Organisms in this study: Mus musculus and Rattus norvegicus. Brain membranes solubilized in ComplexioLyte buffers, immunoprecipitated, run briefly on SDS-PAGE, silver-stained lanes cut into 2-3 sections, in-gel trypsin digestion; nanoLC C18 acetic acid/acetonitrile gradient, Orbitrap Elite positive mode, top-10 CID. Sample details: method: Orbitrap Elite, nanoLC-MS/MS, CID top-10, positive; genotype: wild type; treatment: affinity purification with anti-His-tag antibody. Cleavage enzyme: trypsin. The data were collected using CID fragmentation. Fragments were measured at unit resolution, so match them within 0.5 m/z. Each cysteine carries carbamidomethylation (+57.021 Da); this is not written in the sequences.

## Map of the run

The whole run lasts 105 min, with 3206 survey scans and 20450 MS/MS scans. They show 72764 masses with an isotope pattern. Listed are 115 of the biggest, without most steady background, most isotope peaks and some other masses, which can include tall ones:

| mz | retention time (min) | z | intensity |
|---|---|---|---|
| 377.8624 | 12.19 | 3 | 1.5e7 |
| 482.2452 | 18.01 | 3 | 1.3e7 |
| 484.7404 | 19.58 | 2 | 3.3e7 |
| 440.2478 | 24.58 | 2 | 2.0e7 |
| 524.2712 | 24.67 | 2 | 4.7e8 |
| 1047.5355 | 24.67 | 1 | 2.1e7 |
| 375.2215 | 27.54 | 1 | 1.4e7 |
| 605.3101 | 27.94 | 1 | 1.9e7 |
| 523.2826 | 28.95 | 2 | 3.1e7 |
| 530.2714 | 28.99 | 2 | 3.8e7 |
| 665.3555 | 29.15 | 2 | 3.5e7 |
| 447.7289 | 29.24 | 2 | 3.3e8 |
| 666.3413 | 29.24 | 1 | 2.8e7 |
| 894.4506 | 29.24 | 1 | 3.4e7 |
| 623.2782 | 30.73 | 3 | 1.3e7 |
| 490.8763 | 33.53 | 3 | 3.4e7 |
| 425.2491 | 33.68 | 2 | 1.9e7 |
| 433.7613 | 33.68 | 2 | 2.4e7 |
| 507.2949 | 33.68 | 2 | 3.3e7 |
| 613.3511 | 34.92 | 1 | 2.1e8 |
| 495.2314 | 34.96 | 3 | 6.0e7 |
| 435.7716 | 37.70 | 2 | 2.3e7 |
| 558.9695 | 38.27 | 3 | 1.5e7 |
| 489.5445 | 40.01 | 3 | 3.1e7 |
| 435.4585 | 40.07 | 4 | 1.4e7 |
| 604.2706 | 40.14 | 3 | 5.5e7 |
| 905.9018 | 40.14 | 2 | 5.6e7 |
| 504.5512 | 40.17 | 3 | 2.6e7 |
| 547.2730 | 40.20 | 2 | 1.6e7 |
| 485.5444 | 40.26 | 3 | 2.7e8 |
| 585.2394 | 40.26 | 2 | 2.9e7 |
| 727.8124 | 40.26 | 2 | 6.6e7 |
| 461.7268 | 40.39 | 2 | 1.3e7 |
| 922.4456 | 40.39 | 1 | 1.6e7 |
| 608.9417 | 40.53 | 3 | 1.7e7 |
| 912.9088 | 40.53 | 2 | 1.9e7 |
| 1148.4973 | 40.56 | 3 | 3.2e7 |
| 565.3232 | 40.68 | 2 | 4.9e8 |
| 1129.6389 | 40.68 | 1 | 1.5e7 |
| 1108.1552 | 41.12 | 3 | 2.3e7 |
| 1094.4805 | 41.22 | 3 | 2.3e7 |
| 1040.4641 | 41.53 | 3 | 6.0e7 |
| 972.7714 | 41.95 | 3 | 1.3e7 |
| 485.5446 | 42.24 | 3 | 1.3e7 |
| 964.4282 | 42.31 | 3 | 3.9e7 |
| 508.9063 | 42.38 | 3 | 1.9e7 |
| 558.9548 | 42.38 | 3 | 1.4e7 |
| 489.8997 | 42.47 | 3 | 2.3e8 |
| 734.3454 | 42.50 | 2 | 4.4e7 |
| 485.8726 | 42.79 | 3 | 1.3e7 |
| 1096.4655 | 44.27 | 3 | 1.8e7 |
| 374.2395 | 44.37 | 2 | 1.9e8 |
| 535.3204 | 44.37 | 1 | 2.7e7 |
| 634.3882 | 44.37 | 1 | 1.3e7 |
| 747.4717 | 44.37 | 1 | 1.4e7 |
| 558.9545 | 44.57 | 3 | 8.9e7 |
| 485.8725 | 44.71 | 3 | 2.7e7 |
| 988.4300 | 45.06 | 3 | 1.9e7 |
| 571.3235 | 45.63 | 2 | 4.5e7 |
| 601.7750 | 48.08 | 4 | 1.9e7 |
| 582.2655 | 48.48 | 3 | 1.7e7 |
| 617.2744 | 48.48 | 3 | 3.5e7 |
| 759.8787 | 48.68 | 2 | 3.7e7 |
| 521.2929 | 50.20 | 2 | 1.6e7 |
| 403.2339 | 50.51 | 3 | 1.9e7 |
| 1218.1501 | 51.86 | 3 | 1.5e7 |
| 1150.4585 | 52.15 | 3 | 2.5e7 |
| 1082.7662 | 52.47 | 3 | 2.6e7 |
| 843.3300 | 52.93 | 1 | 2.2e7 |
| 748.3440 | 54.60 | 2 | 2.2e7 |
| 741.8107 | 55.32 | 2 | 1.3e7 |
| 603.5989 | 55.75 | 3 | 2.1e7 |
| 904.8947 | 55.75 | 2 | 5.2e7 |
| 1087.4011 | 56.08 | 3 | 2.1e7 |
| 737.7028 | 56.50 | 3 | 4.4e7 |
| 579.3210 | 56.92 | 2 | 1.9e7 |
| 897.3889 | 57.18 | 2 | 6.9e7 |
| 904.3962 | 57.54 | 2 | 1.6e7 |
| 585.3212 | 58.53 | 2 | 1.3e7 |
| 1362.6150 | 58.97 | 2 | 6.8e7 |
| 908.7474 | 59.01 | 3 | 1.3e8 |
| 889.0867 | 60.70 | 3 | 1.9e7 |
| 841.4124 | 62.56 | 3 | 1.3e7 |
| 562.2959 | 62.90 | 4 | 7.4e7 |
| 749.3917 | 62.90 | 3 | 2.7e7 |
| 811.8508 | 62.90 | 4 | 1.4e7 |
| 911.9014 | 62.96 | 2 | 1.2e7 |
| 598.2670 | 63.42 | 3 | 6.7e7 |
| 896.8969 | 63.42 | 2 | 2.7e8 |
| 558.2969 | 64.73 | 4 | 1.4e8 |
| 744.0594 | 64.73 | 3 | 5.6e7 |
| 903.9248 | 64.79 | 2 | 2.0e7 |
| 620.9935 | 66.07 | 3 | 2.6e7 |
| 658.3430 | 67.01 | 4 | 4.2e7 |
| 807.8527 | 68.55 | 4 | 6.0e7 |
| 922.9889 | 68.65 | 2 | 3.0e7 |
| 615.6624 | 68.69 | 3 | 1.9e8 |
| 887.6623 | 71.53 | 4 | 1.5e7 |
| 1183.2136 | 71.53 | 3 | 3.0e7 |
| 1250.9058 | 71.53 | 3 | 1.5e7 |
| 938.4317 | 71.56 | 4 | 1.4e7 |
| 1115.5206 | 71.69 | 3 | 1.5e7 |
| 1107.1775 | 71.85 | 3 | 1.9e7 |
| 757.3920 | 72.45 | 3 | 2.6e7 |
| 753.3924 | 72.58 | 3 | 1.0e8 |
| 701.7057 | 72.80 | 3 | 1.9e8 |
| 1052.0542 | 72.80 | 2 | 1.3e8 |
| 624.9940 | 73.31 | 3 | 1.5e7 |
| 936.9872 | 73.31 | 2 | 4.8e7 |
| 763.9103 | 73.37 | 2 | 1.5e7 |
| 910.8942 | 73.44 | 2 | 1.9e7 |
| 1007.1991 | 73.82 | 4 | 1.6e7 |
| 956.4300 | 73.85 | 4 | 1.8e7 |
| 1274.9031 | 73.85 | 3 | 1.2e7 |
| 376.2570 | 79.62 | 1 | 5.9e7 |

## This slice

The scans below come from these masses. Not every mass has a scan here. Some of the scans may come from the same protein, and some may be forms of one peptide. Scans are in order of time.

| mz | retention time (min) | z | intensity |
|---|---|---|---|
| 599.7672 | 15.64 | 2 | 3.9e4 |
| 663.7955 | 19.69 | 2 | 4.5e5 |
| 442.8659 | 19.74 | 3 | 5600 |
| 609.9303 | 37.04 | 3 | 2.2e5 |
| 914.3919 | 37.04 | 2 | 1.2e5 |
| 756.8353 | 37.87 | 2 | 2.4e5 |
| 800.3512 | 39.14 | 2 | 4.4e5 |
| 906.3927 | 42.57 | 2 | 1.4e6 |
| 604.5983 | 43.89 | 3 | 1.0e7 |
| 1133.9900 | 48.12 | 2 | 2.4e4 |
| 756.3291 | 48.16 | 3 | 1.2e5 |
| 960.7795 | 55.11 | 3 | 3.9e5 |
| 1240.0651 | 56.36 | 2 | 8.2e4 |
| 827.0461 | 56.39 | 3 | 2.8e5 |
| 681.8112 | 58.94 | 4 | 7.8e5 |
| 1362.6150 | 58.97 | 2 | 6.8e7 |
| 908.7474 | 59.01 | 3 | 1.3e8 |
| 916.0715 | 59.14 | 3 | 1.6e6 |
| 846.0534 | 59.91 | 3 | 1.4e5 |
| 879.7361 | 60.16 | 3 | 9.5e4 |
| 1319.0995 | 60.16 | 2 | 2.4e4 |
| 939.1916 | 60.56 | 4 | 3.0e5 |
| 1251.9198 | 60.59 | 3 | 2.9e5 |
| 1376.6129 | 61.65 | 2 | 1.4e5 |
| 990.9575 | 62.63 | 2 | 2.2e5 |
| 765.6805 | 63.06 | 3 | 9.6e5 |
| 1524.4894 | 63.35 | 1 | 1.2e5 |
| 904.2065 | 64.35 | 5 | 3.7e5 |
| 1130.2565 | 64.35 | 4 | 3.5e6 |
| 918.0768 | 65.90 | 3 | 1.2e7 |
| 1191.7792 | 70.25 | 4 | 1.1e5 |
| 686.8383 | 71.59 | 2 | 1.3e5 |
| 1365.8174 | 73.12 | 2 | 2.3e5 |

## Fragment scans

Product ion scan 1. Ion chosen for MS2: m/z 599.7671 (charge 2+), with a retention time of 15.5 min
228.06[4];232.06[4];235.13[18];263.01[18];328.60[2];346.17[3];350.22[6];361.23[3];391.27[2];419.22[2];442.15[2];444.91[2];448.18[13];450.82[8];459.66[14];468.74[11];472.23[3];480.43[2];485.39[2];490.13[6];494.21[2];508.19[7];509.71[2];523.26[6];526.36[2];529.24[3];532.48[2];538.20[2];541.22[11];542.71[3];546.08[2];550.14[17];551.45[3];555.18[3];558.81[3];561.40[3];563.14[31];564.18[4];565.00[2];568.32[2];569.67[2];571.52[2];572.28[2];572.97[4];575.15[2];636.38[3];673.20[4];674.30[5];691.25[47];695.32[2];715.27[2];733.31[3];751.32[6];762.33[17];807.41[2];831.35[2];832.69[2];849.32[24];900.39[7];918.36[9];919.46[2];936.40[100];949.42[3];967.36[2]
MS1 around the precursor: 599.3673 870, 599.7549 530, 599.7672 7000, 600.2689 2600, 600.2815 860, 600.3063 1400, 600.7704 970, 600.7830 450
Assignments:
y2 232.06
a2 235.13
b2 263.01
y6++ 346.17
b3 350.22
y3 361.23
b4-H2O 419.22
y4 448.18
y9-H2O++ 459.66
y9++ 468.74
b5-H2O 490.13
b5 508.19
y10-H2O++ 541.22
y5-NH3 546.08
y10++ 550.14
y5 563.14
y5 M+1 564.18
b6 636.38
y6-H2O 673.20
y6-NH3 674.30
y6 691.25
b7-H2O 733.31
b7 751.32
y7 762.33
y8 849.32
y9-H2O 918.36
y9-H2O M+1 919.46
y9 936.40
b9-H2O 949.42
b9 967.36
Call: VYSSAQDSEGR, probability 99%

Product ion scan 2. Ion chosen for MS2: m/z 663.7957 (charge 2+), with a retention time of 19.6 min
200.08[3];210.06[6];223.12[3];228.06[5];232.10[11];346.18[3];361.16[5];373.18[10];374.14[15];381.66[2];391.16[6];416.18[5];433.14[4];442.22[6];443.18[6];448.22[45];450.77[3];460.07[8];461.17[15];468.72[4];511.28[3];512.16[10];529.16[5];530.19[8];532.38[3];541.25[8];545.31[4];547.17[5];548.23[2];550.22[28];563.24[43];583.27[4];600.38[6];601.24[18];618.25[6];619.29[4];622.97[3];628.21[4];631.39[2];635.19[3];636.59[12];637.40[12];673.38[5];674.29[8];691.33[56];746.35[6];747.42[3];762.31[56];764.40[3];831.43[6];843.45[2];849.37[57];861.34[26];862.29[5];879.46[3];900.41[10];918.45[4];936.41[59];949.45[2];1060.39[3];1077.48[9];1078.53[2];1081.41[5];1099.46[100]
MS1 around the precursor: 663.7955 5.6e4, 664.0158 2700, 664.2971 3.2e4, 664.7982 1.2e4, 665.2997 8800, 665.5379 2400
Relative to scan 1, the neutral mass is about 128.06 Da heavier. Shared peaks include that scan's y5, y6, y6++, y7, y8, y9, y9++ and y10++. Moved by the same mass: scan 1's b2 to 391.16 (b3 here), b6 to 764.40 (b7 here), b7 to 879.46 (b8 here).
Assignments:
a2 200.08
b2-H2O 210.06
b2 228.06
y2 232.10
y6++ 346.18
y3 361.16
b3-H2O 373.18
b3-NH3 374.14
y7++ 381.66
b3 391.16
y4 448.22
b4-NH3 461.17
y9++ 468.72
y5-H2O 545.31
b5-H2O 547.17
y10++ 550.22
y5 563.24
b6-H2O 618.25
y6-H2O 673.38
y6-NH3 674.29
y6 691.33
b7-H2O 746.35
y7 762.31
b7 764.40
y8-H2O 831.43
y8 849.37
b8-H2O 861.34
b8 879.46
y9-H2O 918.45
y9 936.41
b9-NH3 949.45
b10-H2O 1077.48
y10-H2O 1081.41
y10 1099.46
Call: QVYSSAQDSEGR, probability 99%

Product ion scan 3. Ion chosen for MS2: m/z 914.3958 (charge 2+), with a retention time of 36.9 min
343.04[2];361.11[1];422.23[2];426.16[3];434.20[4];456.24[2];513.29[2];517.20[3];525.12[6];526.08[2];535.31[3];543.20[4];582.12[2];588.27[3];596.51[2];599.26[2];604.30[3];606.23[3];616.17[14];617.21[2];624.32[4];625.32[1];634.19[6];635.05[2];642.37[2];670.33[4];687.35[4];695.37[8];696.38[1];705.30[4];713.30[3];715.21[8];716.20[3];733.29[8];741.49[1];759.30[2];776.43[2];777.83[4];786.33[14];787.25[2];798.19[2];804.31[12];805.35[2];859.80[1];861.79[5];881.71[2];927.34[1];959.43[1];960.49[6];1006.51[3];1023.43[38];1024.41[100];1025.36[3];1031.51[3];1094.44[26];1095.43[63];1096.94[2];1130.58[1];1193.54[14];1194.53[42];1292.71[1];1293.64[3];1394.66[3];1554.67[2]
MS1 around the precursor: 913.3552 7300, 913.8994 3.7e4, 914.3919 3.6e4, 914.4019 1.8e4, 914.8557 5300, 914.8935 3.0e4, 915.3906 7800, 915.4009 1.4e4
Assignments:
y3 422.23
b3 434.20
b4-H2O 517.20
b4 535.31
a5 606.23
b5-H2O 616.17
b5 634.19
b5 M+1 635.05
y5 670.33
a6 705.30
b6-H2O 715.21
b6-H2O M+1 716.20
b6 733.29
a7 776.43
y13++ 777.83
b7-H2O 786.33
b7-H2O M+1 787.25
y6 798.19
b7 804.31
b7 M+1 805.35
y8-H2O 1006.51
y8 1024.41
y8 M+1 1025.36
y9 1095.43
y10 1194.53
y11 1293.64
y12 1394.66
Call: CICTVVAPQ[Deamidated]QTM[Oxidation]CSR, probability 85%; CICTVVAPQQ[Deamidated]TM[Oxidation]CSR, probability 15%

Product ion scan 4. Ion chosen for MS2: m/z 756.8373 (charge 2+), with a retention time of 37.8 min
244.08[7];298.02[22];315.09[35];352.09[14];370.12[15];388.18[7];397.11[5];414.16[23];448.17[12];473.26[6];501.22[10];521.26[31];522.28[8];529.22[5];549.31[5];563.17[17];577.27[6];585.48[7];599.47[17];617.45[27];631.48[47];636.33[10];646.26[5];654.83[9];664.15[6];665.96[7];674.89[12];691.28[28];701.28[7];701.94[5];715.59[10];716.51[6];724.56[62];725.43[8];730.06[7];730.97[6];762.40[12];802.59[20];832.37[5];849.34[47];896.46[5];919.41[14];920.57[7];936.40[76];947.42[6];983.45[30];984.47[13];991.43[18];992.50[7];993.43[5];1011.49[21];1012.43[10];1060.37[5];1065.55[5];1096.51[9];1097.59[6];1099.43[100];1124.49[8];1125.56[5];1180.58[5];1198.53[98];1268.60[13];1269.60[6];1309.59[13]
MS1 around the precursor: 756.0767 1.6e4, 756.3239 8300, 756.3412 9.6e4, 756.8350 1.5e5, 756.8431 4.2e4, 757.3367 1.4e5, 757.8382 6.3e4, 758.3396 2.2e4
Compared with scan 2, the neutral mass is about 186.08 Da heavier. The peaks in common include scan 2's y4, y5, y6, y7, y8, y9 and y10. Shifted by that mass: scan 2's b2 to 414.16 (b3 here), b3 to 577.27 (b4 here), b8 to 1065.55 (b9 here).
Assignments:
b2-NH3 298.02
b2 315.09
b3-NH3 397.11
b3 414.16
y4 448.17
a4 549.31
y5 563.17
b4 577.27
a5 636.33
b5-H2O 646.26
y12-H2O++ 654.83
y6 691.28
y7 762.40
y8-NH3 832.37
y8 849.34
y9-NH3 919.41
y9-NH3 M+1 920.57
y9 936.40
b9 1065.55
y10 1099.43
a10 1124.49
y11-H2O 1180.58
y11 1198.53
y12-NH3 1309.59
Call: WQVYSSAQDSEGR, probability 99%

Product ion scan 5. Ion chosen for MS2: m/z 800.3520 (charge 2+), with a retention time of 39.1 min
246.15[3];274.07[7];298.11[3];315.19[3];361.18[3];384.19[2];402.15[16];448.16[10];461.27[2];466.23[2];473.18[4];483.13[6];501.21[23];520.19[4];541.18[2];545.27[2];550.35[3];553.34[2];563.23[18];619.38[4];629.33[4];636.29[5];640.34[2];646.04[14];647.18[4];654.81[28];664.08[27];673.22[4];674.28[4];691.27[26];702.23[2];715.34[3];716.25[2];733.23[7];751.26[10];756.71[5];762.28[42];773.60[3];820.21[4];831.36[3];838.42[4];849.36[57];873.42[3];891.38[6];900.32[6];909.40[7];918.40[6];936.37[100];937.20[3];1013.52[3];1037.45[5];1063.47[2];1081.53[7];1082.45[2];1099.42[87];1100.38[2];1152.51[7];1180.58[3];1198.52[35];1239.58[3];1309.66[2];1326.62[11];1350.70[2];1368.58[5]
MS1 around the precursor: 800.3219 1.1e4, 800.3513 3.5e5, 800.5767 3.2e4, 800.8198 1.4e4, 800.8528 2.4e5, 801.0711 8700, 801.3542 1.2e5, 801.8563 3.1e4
Relative to scan 4, this peptide measures about 87.03 Da heavier. Recurring here: that scan's y4, y5, y6, y7, y8, y9, y10 and y11. Shifted by that mass: that scan's b2 to 402.15 (b3 here), b3 to 501.21 (b4 here), b9 to 1152.51 (b10 here).
Assignments:
a2 246.15
b2 274.07
y3 361.18
b3-H2O 384.19
b3 402.15
y4 448.16
a4 473.18
b4-H2O 483.13
b4 501.21
y10++ 550.35
y5 563.23
a5 636.29
y12-H2O++ 654.81
y12++ or b5 664.08
y6-H2O 673.22
y6 691.27
b6-H2O 733.23
b6 751.26
y7 762.28
y8-H2O 831.36
b7 838.42
y8 849.36
b8-H2O 891.38
b8 909.40
y9-H2O 918.40
y9 936.37
y9 M+1 937.20
b9 1037.45
y10-H2O 1081.53
y10 1099.42
y10 M+1 1100.38
b10 1152.51
y11-H2O 1180.58
y11 1198.52
b11 1239.58
y12 1326.62
b12 1368.58
Call: SWQVYSSAQDSEGR, probability 99%

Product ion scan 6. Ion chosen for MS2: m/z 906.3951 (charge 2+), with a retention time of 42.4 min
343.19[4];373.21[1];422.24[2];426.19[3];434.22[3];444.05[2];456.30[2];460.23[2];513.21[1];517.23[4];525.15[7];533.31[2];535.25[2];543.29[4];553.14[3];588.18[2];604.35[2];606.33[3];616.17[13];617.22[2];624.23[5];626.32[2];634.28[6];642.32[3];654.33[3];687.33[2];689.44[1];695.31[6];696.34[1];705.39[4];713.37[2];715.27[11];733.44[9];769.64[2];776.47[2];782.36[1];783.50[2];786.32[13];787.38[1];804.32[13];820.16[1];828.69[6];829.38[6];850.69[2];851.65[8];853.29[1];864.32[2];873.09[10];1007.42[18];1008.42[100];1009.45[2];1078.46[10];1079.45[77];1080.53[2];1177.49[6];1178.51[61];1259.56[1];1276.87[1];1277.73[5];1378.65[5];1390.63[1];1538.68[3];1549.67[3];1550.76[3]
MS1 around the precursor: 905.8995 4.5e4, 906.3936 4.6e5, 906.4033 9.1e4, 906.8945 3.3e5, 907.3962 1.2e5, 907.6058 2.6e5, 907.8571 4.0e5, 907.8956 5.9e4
Compared with scan 3, the neutral mass is about 16.00 Da lighter. Shared peaks include that scan's b3, b5, b6, b7 and y3. Moved by the same mass: that scan's y5 to 654.33, y6 to 782.36, y8 to 1008.42, y9 to 1079.45, y10 to 1178.51.
Assignments:
y3 422.24
b3 434.22
b4-H2O 517.23
y4 553.14
a5 606.33
b5-H2O 616.17
b5 634.28
y5 654.33
a6 705.39
b6-H2O 715.27
b6 733.44
a7 776.47
y6 782.36
b7-H2O 786.32
b7 804.32
y8 1008.42
y8 M+1 1009.45
y9 1079.45
y9 M+1 1080.53
y10 1178.51
y11 1277.73
y12 1378.65
b12 1390.63
y13 1538.68
Call: CICTVVAPQ[Deamidated]QTMCSR, probability 65%; CICTVVAPQQ[Deamidated]TMCSR, probability 35%

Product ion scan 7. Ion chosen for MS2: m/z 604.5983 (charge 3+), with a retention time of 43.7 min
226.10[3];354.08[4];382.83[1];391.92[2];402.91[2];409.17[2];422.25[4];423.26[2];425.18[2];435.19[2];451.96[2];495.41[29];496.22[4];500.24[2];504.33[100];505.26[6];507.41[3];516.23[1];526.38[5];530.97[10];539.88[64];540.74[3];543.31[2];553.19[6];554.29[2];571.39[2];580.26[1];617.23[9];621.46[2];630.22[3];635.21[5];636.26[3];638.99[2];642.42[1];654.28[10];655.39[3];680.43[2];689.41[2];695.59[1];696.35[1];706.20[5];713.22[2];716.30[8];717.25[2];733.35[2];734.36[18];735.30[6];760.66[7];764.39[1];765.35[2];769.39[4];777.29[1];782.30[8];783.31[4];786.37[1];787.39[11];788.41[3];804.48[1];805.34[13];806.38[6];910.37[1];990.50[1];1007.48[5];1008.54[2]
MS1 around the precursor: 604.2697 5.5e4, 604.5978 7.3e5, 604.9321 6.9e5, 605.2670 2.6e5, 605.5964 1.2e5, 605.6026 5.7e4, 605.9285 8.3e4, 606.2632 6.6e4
Assignments: none made
Call: no confident match

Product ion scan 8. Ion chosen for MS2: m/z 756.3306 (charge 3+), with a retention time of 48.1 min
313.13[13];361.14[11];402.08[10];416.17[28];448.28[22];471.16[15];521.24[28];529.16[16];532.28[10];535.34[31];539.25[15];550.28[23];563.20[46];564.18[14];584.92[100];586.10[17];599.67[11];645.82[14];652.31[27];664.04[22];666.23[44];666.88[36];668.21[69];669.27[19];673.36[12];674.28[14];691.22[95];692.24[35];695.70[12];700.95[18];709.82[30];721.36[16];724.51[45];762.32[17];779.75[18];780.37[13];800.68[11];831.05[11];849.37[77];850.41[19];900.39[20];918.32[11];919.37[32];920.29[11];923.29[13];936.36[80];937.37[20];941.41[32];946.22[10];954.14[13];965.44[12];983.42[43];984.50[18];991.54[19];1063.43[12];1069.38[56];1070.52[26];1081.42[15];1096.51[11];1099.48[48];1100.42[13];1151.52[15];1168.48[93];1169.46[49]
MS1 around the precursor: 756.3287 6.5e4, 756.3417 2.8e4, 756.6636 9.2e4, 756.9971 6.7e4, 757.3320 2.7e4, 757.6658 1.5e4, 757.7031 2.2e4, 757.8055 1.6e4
Relative to scan 5, this peptide measures about 667.28 Da heavier. Recurring here: that scan's y4, y5, y6, y7, y8, y9, y10 and y10++. Shifted by that mass: scan 5's b2 to 941.41 (b8 here), b3 to 1069.38 (b9 here), b4 to 1168.48 (b10 here).
Assignments:
b3 313.13
y3 361.14
y4 448.28
b5-H2O 521.24
b5 539.25
y10++ 550.28
y5 563.20
y5 M+1 564.18
b10++ 584.92
y11++ 599.67
y12++ 664.04
b11++ 666.23
b6 668.21
b6 M+1 669.27
y6-NH3 674.28
y6 691.22
y6 M+1 692.24
b12-H2O++ 700.95
b12++ 709.82
y7 762.32
y8 849.37
y8 M+1 850.41
y9-H2O 918.32
y9-NH3 919.37
y9-NH3 M+1 920.29
y9 936.36
y9 M+1 937.37
b8 941.41
b17++ 954.14
b9 1069.38
b9 M+1 1070.52
y10-H2O 1081.42
y10 1099.48
y10 M+1 1100.42
b10 1168.48
b10 M+1 1169.46
Call: PTNPEESWQVYSSAQDSEGR, probability 98%

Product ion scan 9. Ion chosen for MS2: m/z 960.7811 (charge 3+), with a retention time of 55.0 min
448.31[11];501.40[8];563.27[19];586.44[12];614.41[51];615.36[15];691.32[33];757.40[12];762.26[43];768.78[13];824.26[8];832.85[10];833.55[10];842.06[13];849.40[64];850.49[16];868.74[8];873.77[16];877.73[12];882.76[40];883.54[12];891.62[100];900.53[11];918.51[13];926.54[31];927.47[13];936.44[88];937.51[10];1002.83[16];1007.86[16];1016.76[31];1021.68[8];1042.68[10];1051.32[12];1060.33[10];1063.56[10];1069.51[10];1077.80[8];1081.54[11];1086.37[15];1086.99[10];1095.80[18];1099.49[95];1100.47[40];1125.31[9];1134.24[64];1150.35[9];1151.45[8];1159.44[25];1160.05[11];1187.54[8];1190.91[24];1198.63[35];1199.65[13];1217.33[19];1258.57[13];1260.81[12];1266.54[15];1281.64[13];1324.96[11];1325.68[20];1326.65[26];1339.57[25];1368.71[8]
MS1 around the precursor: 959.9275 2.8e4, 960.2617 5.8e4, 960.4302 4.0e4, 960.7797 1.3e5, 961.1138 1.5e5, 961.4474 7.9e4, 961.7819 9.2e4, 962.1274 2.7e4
Relative to scan 8, this peptide measures about 613.35 Da heavier. Shared peaks include that scan's y4, y5, y6, y7, y8, y9 and y10. Moved by the same mass, divided by the ion's charge: that scan's b3 to 926.54 (b9 here), b6 to 1281.64 (b12 here), b10++ to 891.62 (b16++ here), b12++ to 1016.76 (b18++ here), b17++ to 1260.81 (b23++ here).
Assignments:
y4 448.31
b5 501.40
y5 563.27
a6 586.44
b6 614.41
b6 M+1 615.36
y6 691.32
y7 762.26
b15++ 842.06
y8 849.40
y8 M+1 850.49
b16++ 891.62
b9 926.54
b9 M+1 927.47
y9 936.44
y9 M+1 937.51
b18++ 1016.76
b19++ 1060.33
b20++ 1095.80
y10 1099.49
y10 M+1 1100.47
y20++ 1134.24
b21++ 1160.05
y21++ 1190.91
y11 1198.63
y11 M+1 1199.65
b22++ 1217.33
b23++ 1260.81
b12 1281.64
y12 1326.65
b13 1368.71
Call: RSTGVLPTNPEESWQVYSSAQDSEGR, probability 99%

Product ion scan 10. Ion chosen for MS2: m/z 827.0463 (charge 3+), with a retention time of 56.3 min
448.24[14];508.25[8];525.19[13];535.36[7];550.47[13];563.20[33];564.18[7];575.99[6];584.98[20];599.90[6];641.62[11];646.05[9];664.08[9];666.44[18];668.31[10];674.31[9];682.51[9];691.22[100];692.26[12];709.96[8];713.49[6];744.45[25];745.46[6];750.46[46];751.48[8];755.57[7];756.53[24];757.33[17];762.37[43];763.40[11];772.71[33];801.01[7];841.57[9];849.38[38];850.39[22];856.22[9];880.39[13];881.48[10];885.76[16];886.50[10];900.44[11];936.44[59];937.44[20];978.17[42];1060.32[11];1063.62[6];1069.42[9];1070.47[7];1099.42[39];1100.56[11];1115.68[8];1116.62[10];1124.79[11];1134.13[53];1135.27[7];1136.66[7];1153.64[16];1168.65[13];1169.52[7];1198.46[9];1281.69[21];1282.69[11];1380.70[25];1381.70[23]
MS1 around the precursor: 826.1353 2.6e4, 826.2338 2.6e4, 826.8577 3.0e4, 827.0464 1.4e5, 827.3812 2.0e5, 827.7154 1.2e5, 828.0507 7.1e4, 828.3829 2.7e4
Relative to scan 8, the neutral mass is about 212.15 Da heavier. Recurring here: that scan's y6, y7, y8, y9, y10, y10++, y11++ and y12++. Moved by the same mass: that scan's b3 to 525.19 (b5 here), b6 to 880.39 (b8 here), b8 to 1153.64 (b10 here), b9 to 1281.69 (b11 here), b10 to 1380.70 (b12 here).
Assignments:
y4 448.24
b5-NH3 508.25
b5 525.19
y10++ 550.47
y5 563.20
y5 M+1 564.18
y11++ 599.90
b11++ 641.62
y12++ 664.08
y6-NH3 674.31
y6 691.22
y6 M+1 692.26
y7 762.37
y7 M+1 763.40
b13++ 772.71
y8 849.38
y8 M+1 850.39
b8 880.39
y9 936.44
y9 M+1 937.44
y17++ 978.17
b19++ 1060.32
y10 1099.42
y10 M+1 1100.56
b20-H2O++ 1115.68
b20++ 1124.79
y20++ 1134.13
b10-NH3 1136.66
b10 1153.64
y11 1198.46
b11 1281.69
b11 M+1 1282.69
b12 1380.70
b12 M+1 1381.70
Call: VLPTNPEESWQVYSSAQDSEGR, probability 99%

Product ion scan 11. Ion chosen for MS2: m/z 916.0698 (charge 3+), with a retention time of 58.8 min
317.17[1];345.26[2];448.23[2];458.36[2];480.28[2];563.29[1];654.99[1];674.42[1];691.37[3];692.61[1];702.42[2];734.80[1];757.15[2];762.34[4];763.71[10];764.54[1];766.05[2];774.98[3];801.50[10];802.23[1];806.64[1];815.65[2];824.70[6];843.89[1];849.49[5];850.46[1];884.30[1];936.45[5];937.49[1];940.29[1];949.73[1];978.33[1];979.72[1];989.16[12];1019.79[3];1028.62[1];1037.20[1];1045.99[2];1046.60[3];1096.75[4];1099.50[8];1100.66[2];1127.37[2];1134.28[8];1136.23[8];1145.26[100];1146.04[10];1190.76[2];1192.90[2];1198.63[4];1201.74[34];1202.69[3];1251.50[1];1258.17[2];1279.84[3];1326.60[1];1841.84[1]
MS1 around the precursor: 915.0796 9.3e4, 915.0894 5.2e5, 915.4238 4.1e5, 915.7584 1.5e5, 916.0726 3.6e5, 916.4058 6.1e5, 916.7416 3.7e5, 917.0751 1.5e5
Compared with scan 9, this peptide measures about 134.13 Da lighter. The peaks in common include scan 9's y4, y5, y6, y7, y9, y10, y11 and y12. Shifted by that mass, divided by the ion's charge: that scan's b15++ to 774.98 (b14++ here), b16++ to 824.70 (b15++ here).
Assignments:
b4 345.26
y4 448.23
y5 563.29
y6 691.37
y7 762.34
b14-H2O++ 766.05
b14++ 774.98
b15++ 824.70
y9 936.45
y9 M+1 937.49
y17++ 989.16
y18++ 1045.99
y19++ 1096.75
y10 1099.50
y10 M+1 1100.66
y20-H2O++ 1136.23
y20++ 1145.26
y11 1198.63
y21++ 1201.74
y23++ 1279.84
y12 1326.60
Call: STGVLPTNPEESWQVYSSAQDSEGR + a sodium ion in place of a proton (+21.982 Da) (site open), probability 90%

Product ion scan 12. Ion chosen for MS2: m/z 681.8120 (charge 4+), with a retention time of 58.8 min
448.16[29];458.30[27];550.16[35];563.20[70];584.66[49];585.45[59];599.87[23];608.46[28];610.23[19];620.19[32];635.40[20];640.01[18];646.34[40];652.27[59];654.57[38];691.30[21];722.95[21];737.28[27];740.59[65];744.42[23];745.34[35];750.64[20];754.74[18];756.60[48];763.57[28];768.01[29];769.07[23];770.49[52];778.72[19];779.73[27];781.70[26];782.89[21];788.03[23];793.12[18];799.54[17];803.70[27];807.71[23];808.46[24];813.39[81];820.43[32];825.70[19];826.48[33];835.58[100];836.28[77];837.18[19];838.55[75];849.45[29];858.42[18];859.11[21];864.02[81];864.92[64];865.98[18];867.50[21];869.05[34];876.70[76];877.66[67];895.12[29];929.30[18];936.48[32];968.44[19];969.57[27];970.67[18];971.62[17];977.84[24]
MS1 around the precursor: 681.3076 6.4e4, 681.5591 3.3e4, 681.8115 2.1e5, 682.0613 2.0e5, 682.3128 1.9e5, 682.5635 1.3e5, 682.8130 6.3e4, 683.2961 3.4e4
Relative to scan 11, the neutral mass is about 21.97 Da lighter. Shared peaks include scan 11's y4, y5, y6 and y9. Shifted by that mass, divided by the ion's charge: scan 11's b15++ to 813.39, y17++ to 977.84.
Assignments:
y4 448.16
b5 458.30
y5 563.20
y6 691.30
b8 770.49
b15++ 813.39
y8 849.45
b9 867.50
b16++ 895.12
y9 936.48
y17++ 977.84
Call: STGVLPTNPEESWQVYSSAQDSEGR, probability 99%

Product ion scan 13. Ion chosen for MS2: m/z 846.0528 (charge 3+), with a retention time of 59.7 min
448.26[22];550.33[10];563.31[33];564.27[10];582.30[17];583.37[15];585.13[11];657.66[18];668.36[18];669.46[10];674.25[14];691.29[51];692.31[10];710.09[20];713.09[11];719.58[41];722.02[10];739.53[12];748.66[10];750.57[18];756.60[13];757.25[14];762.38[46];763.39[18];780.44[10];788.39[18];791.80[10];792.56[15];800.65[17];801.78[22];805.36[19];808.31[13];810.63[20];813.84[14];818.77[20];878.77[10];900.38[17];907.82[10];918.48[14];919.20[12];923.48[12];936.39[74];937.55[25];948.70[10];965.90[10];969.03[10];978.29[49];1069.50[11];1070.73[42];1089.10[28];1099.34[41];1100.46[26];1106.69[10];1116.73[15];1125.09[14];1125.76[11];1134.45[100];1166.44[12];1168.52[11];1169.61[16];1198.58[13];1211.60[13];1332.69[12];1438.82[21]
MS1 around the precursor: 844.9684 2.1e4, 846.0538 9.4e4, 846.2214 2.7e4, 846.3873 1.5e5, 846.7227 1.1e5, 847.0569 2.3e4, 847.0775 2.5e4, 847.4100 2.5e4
Relative to scan 10, the neutral mass is about 57.02 Da heavier. Shared peaks include that scan's y6, y7, y9, y10, y10++, y11, y17++ and y20++. Moved by the same mass: that scan's b5 to 582.30 (b6 here).
Assignments:
y4 448.26
y10++ 550.33
y5 563.31
y5 M+1 564.27
b6 582.30
y6 691.29
y6 M+1 692.31
b13++ 719.58
y7 762.38
y7 M+1 763.39
a8 780.44
y14++ 800.65
b17++ 923.48
y9 936.39
y17++ 978.29
y10 1099.34
y10 M+1 1100.46
y20++ 1134.45
y11 1198.58
Call: GVLPTNPEESWQVYSSAQDSEGR, probability 99%

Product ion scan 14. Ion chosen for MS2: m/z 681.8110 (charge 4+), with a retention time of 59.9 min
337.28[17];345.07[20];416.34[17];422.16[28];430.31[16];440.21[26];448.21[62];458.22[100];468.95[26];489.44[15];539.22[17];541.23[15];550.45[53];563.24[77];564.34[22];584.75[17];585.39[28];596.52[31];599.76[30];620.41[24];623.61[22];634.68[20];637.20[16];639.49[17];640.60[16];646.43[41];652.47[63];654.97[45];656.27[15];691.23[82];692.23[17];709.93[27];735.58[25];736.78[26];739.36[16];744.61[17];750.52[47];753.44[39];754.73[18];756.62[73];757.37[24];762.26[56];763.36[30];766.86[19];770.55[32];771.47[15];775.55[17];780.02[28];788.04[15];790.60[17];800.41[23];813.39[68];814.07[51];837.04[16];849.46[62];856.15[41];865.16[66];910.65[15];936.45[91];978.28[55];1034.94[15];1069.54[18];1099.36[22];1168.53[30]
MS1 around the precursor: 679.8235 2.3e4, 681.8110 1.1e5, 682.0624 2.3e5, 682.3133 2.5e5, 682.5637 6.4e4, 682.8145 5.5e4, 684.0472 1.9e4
Same precursor as scan 12. Recurring here: that scan's b8, b15++, y4, y5, y6, y8, y9 and y17++.
Assignments:
b4 345.07
a5 or y4-H2O 430.31
b5-H2O 440.21
y4 448.21
b5 458.22
y9++ 468.95
y10++ 550.45
y5 563.24
y5 M+1 564.34
y11++ 599.76
b7 656.27
y6 691.23
y6 M+1 692.23
y13++ 756.62
y7 762.26
y7 M+1 763.36
b8 770.55
b8 M+1 771.47
y14++ 800.41
b15++ 813.39
y8 849.46
y15++ 865.16
y9 936.45
y17++ 978.28
y18++ 1034.94
y10 1099.36
Call: STGVLPTNPEESWQVYSSAQDSEGR, probability 99%

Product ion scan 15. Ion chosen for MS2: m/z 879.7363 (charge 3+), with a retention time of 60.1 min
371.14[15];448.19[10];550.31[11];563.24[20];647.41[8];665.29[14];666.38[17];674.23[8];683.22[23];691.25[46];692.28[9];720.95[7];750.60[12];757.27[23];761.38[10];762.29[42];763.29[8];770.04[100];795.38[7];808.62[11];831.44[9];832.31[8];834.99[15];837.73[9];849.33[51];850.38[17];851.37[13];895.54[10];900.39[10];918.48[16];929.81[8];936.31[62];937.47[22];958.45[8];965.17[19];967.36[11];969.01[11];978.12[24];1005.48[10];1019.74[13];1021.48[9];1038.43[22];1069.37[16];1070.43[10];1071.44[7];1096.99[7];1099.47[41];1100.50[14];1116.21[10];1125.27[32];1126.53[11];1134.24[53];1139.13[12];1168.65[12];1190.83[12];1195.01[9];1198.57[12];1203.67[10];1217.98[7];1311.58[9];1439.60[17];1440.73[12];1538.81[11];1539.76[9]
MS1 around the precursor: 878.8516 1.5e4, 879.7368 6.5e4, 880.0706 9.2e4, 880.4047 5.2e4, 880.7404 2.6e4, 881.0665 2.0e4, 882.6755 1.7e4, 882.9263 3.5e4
Relative to scan 14, the neutral mass is about 87.03 Da lighter. Shared peaks include that scan's y5, y6, y7, y8, y9, y10, y10++ and y17++. Shifted by that mass, divided by the ion's charge: that scan's b5 to 371.14 (b4 here), b8 to 683.22 (b7 here), b15++ to 770.04 (b14++ here), y14++ to 757.27 (y13++ here).
Assignments:
b4 371.14
y4 448.19
y10++ 550.31
y5 563.24
b12-H2O++ 647.41
b7-H2O 665.29
y6-NH3 674.23
b7 683.22
y6 691.25
y6 M+1 692.28
y13++ 757.27
y7 762.29
b14++ 770.04
y8 849.33
y8 M+1 850.38
y9 936.31
y9 M+1 937.47
y17-H2O++ 969.01
y17++ 978.12
b10-NH3 1021.48
b10 1038.43
y10 1099.47
y10 M+1 1100.50
y20++ 1134.24
b21++ 1139.13
y21++ 1190.83
y11 1198.57
b22++ 1203.67
b12 1311.58
b13 1439.60
b13 M+1 1440.73
b14 1538.81
b14 M+1 1539.76
Call: TGVLPTNPEESWQVYSSAQDSEGR, probability 99%

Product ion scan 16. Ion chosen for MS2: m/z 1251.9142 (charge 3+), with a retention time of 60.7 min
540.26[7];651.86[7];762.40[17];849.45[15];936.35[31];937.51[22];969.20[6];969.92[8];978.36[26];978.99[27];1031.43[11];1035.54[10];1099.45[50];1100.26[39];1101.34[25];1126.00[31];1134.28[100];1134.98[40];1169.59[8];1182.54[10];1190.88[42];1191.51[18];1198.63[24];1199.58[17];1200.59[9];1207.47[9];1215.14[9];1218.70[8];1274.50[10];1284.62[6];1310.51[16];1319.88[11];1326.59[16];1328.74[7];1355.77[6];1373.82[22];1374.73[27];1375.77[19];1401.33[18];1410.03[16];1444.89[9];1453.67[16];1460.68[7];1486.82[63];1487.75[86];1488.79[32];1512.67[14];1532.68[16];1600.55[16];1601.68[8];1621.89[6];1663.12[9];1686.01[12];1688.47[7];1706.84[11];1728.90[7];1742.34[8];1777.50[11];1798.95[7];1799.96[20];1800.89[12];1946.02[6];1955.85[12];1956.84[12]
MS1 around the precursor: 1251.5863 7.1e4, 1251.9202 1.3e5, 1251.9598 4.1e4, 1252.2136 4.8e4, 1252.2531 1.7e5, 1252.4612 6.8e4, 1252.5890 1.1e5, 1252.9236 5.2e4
Assignments:
y7 762.40
y8 849.45
y9 936.35
y9 M+1 937.51
y17++ 978.36
y18++ 1035.54
y10 1099.45
y10 M+1 1100.26
y20++ 1134.28
y21++ 1190.88
y11 1198.63
y11 M+1 1199.58
b14 1274.50
y24++ 1319.88
y12 1326.59
b15-H2O 1355.77
b15 1373.82
b27++ 1410.03
b28++ 1453.67
b16 1486.82
b29-H2O++ 1487.75
y13 1512.67
b30++ 1532.68
y31++ 1663.12
b33-H2O++ 1688.47
y15 1728.90
y34++ 1777.50
b19 1799.96
b19 M+1 1800.89
Call: LSAASGGTLDRSTGVLPTN[Deamidated]PEESWQVYSSAQDSEGR, probability 45%; LSAASGGTLDRSTGVLPTNPEESWQ[Deamidated]VYSSAQDSEGR, probability 5%

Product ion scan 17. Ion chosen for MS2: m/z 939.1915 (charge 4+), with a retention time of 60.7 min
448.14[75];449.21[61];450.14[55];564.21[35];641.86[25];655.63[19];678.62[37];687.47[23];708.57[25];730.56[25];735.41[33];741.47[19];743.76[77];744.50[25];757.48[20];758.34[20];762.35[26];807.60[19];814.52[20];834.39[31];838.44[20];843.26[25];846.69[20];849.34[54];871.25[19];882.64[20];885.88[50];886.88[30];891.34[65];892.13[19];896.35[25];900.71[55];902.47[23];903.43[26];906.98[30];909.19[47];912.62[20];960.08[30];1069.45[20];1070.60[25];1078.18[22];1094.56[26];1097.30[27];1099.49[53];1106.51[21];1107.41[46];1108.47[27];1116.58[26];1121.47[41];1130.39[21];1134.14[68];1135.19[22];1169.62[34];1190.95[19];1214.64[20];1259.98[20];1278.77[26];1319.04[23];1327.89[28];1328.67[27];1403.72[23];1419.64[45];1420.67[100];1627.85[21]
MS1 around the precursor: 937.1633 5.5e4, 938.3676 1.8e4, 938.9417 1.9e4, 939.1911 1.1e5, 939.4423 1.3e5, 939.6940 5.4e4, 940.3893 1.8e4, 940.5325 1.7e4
Compared with scan 9, the neutral mass is about 873.42 Da heavier. The peaks in common include that scan's y4, y7, y8, y10 and y21++. Moved by the same mass, divided by the ion's charge: that scan's b15++ to 1278.77 (b25++ here).
Assignments:
y4 448.14
b15++ 687.47
b16++ 743.76
b9 758.34
y7 762.35
b18++ 843.26
y8 849.34
b19++ 900.71
b22++ 1078.18
y10 1099.49
b12 1116.58
b23++ 1121.47
y21++ 1190.95
b24++ 1214.64
b25++ 1278.77
Call: LSAASGGTLDRSTGVLPTN[Deamidated]PEESWQVYSSAQDSEGR, probability 55%; LSAASGGTLDRSTGVLPTNPEESWQVYSSAQDSEGR picked at isotope +1, probability 20%

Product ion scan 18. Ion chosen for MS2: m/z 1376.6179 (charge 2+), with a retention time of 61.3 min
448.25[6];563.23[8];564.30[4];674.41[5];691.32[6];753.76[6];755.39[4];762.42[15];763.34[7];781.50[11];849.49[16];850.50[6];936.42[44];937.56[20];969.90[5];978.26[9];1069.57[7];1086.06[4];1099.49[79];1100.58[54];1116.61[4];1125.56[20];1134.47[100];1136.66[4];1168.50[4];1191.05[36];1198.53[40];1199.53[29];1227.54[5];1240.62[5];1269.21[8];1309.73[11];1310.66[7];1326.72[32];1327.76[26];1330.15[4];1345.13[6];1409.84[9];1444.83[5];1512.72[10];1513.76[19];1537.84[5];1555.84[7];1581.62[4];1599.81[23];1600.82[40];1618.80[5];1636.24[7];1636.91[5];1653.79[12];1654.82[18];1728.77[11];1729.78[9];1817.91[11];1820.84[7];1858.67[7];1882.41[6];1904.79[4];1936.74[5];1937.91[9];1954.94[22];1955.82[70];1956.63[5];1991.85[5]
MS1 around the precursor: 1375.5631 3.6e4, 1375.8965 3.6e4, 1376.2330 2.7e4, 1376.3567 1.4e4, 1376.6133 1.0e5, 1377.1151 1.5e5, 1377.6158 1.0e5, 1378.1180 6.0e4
Compared with scan 12, the neutral mass is about 28.00 Da heavier. Recurring here: that scan's y4, y5, y6, y8, y9 and y17++.
Assignments:
y4 448.25
y5 563.23
y5 M+1 564.30
y6-NH3 674.41
y6 691.32
y7 762.42
y7 M+1 763.34
b8-NH3 781.50
y8 849.49
y8 M+1 850.50
y9 936.42
y9 M+1 937.56
y17++ 978.26
y10 1099.49
y10 M+1 1100.58
a11 1125.56
y20++ 1134.47
b11-NH3 1136.66
y11 1198.53
y11 M+1 1199.53
b12 1240.62
y12 1326.72
y12 M+1 1327.76
y13 1512.72
b14-NH3 1537.84
y14-H2O 1581.62
y14 1599.81
b15-NH3 1636.91
b15 1653.79
y15 1728.77
y15 M+1 1729.78
y17-H2O 1936.74
y17-NH3 1937.91
y17 1954.94
Call: [Formyl]-STGVLPTNPEESWQVYSSAQDSEGR, probability 60%

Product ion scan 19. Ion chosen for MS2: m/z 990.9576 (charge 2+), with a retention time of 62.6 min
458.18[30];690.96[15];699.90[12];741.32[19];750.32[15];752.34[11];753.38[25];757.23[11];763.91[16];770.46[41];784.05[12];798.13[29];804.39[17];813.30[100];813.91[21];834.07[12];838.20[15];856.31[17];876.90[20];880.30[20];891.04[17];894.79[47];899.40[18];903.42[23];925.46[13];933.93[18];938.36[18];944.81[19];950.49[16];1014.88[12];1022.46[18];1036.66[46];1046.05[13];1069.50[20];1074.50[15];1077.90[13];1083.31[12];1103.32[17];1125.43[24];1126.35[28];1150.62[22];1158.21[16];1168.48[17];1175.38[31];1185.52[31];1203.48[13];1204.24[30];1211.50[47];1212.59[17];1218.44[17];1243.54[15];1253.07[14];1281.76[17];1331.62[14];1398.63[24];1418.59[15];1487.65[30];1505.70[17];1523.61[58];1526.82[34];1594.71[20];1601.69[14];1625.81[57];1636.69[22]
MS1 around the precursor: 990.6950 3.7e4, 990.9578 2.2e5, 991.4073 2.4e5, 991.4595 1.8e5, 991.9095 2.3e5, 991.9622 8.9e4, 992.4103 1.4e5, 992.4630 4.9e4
Assignments:
b5 458.18
b8-H2O or y6-NH3 752.34
b8-NH3 753.38
b8 770.46
y7 856.31
b11 1125.43
y10 1211.50
b13 1398.63
y13-H2O 1505.70
y13 1523.61
b14 1526.82
b15 1625.81
y14 1636.69
Call: STGVLPTNPEESWQVYSS, probability 90%

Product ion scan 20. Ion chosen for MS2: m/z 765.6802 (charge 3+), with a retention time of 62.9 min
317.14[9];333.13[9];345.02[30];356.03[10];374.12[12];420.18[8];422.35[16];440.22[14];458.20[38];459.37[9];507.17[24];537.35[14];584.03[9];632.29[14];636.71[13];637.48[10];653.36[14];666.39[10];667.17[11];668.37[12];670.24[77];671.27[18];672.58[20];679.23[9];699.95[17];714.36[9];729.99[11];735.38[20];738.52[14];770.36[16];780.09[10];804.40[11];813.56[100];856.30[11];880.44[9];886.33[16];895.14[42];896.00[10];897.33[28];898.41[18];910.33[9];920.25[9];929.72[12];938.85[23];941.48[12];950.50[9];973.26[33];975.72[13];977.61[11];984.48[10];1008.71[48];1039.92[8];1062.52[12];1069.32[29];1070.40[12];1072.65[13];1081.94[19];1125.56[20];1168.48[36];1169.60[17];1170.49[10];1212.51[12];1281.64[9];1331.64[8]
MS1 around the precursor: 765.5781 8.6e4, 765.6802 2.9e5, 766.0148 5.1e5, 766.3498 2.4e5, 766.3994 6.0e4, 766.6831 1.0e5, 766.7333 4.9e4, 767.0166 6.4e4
Compared with scan 19, this peptide measures about 314.12 Da heavier. Shared peaks include that scan's b5, b8 and b11.
Assignments:
a4 317.14
y3 333.13
y4 420.18
b5-H2O 440.22
b5 458.20
b5 M+1 459.37
y5 507.17
y6 670.24
y6 M+1 671.27
b13++ 699.95
b8 770.36
b15-H2O++ 804.40
b15++ 813.56
b16++ 895.14
y8 897.33
y8 M+1 898.41
b18-H2O++ 973.26
b19-H2O++ 1008.71
b20-H2O++ 1072.65
b20++ 1081.94
b11 1125.56
b12 1212.51
Call: STGVLPTNPEESWQVYSSAQD, probability 99%

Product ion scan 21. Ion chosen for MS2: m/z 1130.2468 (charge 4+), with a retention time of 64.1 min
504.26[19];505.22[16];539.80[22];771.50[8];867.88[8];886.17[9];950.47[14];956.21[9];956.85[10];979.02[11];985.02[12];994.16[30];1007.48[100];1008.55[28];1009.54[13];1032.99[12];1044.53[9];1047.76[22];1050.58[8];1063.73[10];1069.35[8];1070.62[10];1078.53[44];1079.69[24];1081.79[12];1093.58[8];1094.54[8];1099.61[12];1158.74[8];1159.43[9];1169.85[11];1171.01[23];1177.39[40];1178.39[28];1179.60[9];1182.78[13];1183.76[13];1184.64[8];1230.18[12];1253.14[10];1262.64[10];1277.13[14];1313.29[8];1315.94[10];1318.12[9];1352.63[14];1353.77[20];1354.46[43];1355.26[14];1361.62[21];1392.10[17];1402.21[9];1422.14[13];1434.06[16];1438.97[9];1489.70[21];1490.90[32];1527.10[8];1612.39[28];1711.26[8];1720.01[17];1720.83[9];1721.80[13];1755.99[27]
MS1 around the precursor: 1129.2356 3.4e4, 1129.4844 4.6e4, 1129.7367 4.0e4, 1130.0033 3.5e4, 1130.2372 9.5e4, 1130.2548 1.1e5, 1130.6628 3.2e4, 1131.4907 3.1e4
Assignments:
y8++ 504.26
y9++ 539.80
b8 771.50
y8 1007.48
y8 M+1 1008.55
y9 1078.53
y9 M+1 1079.69
y10 1177.39
b25++ 1354.46
b26++ 1434.06
b27++ 1490.90
b29-H2O++ 1612.39
b31-H2O++ 1711.26
b32++ 1755.99
Call: STGVLPTN[Deamidated]PEESWQVYSSAQDSEGRCICTVVAPQQTMCSR picked at isotope +1, probability 80%; STGVLPTNPEESWQ[Deamidated]VYSSAQDSEGRCICTVVAPQQTMCSR picked at isotope +1, probability 5%

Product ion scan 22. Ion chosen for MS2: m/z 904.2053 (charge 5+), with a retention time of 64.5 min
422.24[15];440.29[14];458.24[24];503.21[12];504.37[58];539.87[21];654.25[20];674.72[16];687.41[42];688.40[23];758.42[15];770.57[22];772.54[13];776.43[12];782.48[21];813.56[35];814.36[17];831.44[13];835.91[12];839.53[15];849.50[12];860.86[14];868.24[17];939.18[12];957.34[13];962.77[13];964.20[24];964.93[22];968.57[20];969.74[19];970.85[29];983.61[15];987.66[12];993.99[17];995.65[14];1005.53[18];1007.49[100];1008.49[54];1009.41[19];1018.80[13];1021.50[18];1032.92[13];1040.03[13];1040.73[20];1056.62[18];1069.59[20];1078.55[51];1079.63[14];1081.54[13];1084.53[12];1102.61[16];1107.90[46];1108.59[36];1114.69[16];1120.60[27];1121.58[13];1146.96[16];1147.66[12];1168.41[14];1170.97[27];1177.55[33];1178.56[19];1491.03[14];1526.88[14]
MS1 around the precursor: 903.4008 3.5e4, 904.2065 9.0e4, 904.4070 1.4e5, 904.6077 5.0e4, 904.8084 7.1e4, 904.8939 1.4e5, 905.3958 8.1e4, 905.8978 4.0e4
Assignments:
y3 422.24
b5-H2O 440.29
b5 458.24
y8++ 504.37
y9++ 539.87
y5 654.25
b8 770.57
y6 782.48
b15++ 813.56
a9 839.53
b9-H2O 849.50
a10 968.57
y8 1007.49
y8 M+1 1008.49
y9 1078.55
y9 M+1 1079.63
b20++ 1081.54
b11-NH3 1108.59
y19++ 1120.60
y10 1177.55
y10 M+1 1178.56
b14 1526.88
Call: STGVLPTNPEESWQVYSSAQDSEGRCICTVVAPQQTMCSR picked at isotope +1, probability 60%; STGVLPTN[Deamidated]PEESWQVYSSAQDSEGRCICTVVAPQQTMCSR, probability 5%; STGVLPTNPEESWQVYSSAQ[Deamidated]DSEGRCICTVVAPQQTMCSR, probability 5%; STGVLPTNPEESWQ[Deamidated]VYSSAQDSEGRCICTVVAPQQTMCSR, probability 5%

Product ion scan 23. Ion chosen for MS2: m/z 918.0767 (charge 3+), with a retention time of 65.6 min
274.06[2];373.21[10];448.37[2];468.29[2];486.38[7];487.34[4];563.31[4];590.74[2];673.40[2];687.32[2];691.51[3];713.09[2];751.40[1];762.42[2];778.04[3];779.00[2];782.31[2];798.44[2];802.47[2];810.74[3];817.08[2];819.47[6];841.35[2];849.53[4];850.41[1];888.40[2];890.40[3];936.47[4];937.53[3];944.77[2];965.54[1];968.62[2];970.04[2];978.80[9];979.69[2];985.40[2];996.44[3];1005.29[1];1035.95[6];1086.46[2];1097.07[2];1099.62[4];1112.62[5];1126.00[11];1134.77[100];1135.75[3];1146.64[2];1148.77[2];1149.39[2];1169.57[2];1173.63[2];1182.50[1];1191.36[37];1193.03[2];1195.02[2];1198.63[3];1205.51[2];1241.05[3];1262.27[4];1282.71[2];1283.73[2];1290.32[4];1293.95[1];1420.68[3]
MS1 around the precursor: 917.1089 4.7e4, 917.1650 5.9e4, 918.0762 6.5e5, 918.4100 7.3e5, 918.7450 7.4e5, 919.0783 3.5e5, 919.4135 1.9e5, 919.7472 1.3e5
Assignments:
b4 373.21
y4 448.37
b5-H2O 468.29
b5 486.38
y5 563.31
y6 691.51
y7 762.42
b14++ 778.04
y8 849.53
y8 M+1 850.41
y9 936.47
y9 M+1 937.53
y10 1099.62
y11 1198.63
Call: [Formyl]-STGVLPTNPEESWQVYSSAQDSEGR, probability 40%

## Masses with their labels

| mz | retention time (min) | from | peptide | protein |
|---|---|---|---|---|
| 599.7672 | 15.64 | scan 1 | VYSSAQDSEGR | Olfm1 |
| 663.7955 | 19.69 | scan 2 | QVYSSAQDSEGR | Olfm1 |
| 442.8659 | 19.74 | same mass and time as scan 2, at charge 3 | QVYSSAQDSEGR | Olfm1 |
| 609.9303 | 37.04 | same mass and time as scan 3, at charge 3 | CICTVVAPQ[Deamidated]QTM[Oxidation]CSR (site uncertain) | Olfm1 |
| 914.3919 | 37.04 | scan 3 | CICTVVAPQ[Deamidated]QTM[Oxidation]CSR (site uncertain) | Olfm1 |
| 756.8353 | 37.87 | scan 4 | WQVYSSAQDSEGR | Olfm1 |
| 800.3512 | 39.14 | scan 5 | SWQVYSSAQDSEGR | Olfm1 |
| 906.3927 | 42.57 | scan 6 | CICTVVAPQ[Deamidated]QTMCSR (site uncertain) | Olfm1 |
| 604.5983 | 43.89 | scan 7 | unassigned | - |
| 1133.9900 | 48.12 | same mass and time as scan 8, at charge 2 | PTNPEESWQVYSSAQDSEGR | Olfm1 |
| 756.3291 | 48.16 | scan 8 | PTNPEESWQVYSSAQDSEGR | Olfm1 |
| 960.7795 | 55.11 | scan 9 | RSTGVLPTNPEESWQVYSSAQDSEGR | Olfm1 |
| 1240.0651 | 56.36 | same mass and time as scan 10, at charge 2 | VLPTNPEESWQVYSSAQDSEGR | Olfm1 |
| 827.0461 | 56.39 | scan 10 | VLPTNPEESWQVYSSAQDSEGR | Olfm1 |
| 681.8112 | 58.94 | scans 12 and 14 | STGVLPTNPEESWQVYSSAQDSEGR | Olfm1 |
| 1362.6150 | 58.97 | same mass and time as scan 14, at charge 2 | STGVLPTNPEESWQVYSSAQDSEGR | Olfm1 |
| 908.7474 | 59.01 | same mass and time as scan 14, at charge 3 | STGVLPTNPEESWQVYSSAQDSEGR | Olfm1 |
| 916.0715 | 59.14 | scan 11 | STGVLPTNPEESWQVYSSAQDSEGR plus a sodium ion in place of a proton (+21.982 Da), site not determined | Olfm1 |
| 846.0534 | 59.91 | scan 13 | GVLPTNPEESWQVYSSAQDSEGR | Olfm1 |
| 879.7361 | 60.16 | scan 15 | TGVLPTNPEESWQVYSSAQDSEGR | Olfm1 |
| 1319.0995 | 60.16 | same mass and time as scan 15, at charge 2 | TGVLPTNPEESWQVYSSAQDSEGR | Olfm1 |
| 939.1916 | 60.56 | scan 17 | LSAASGGTLDRSTGVLPTN[Deamidated]PEESWQVYSSAQDSEGR (uncertain) | Olfm1, if the peptide is right |
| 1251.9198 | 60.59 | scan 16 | LSAASGGTLDRSTGVLPTN[Deamidated]PEESWQVYSSAQDSEGR (only a guess) | Olfm1, if the peptide is right |
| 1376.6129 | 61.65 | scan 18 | [Formyl]-STGVLPTNPEESWQVYSSAQDSEGR (uncertain) | Olfm1, if the peptide is right |
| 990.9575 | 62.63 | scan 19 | STGVLPTNPEESWQVYSS | Olfm1 |
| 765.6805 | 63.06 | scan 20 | STGVLPTNPEESWQVYSSAQD | Olfm1 |
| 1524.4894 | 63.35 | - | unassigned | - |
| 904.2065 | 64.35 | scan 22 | STGVLPTNPEESWQVYSSAQDSEGRCICTVVAPQQTMCSR picked at isotope +1 (uncertain) | Olfm1, if the peptide is right |
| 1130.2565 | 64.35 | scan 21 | STGVLPTN[Deamidated]PEESWQVYSSAQDSEGRCICTVVAPQQTMCSR picked at isotope +1 (uncertain) | Olfm1 |
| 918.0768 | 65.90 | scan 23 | [Formyl]-STGVLPTNPEESWQVYSSAQDSEGR (only a guess) | Olfm1, if the peptide is right |
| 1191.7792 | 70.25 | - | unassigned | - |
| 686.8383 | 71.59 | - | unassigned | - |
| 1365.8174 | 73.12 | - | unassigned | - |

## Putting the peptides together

- Scans 1, 2, 3, 4, 5, 6, 8, 9, 10, 11, 12, 13, 14, 15, 19, 20 and 21: 14 peptides of Noelin (Olfm1, O88998). These scans cover residues 47-87 of its 485 residues. Scans 16, 17, 18, 22 and 23 may belong here too.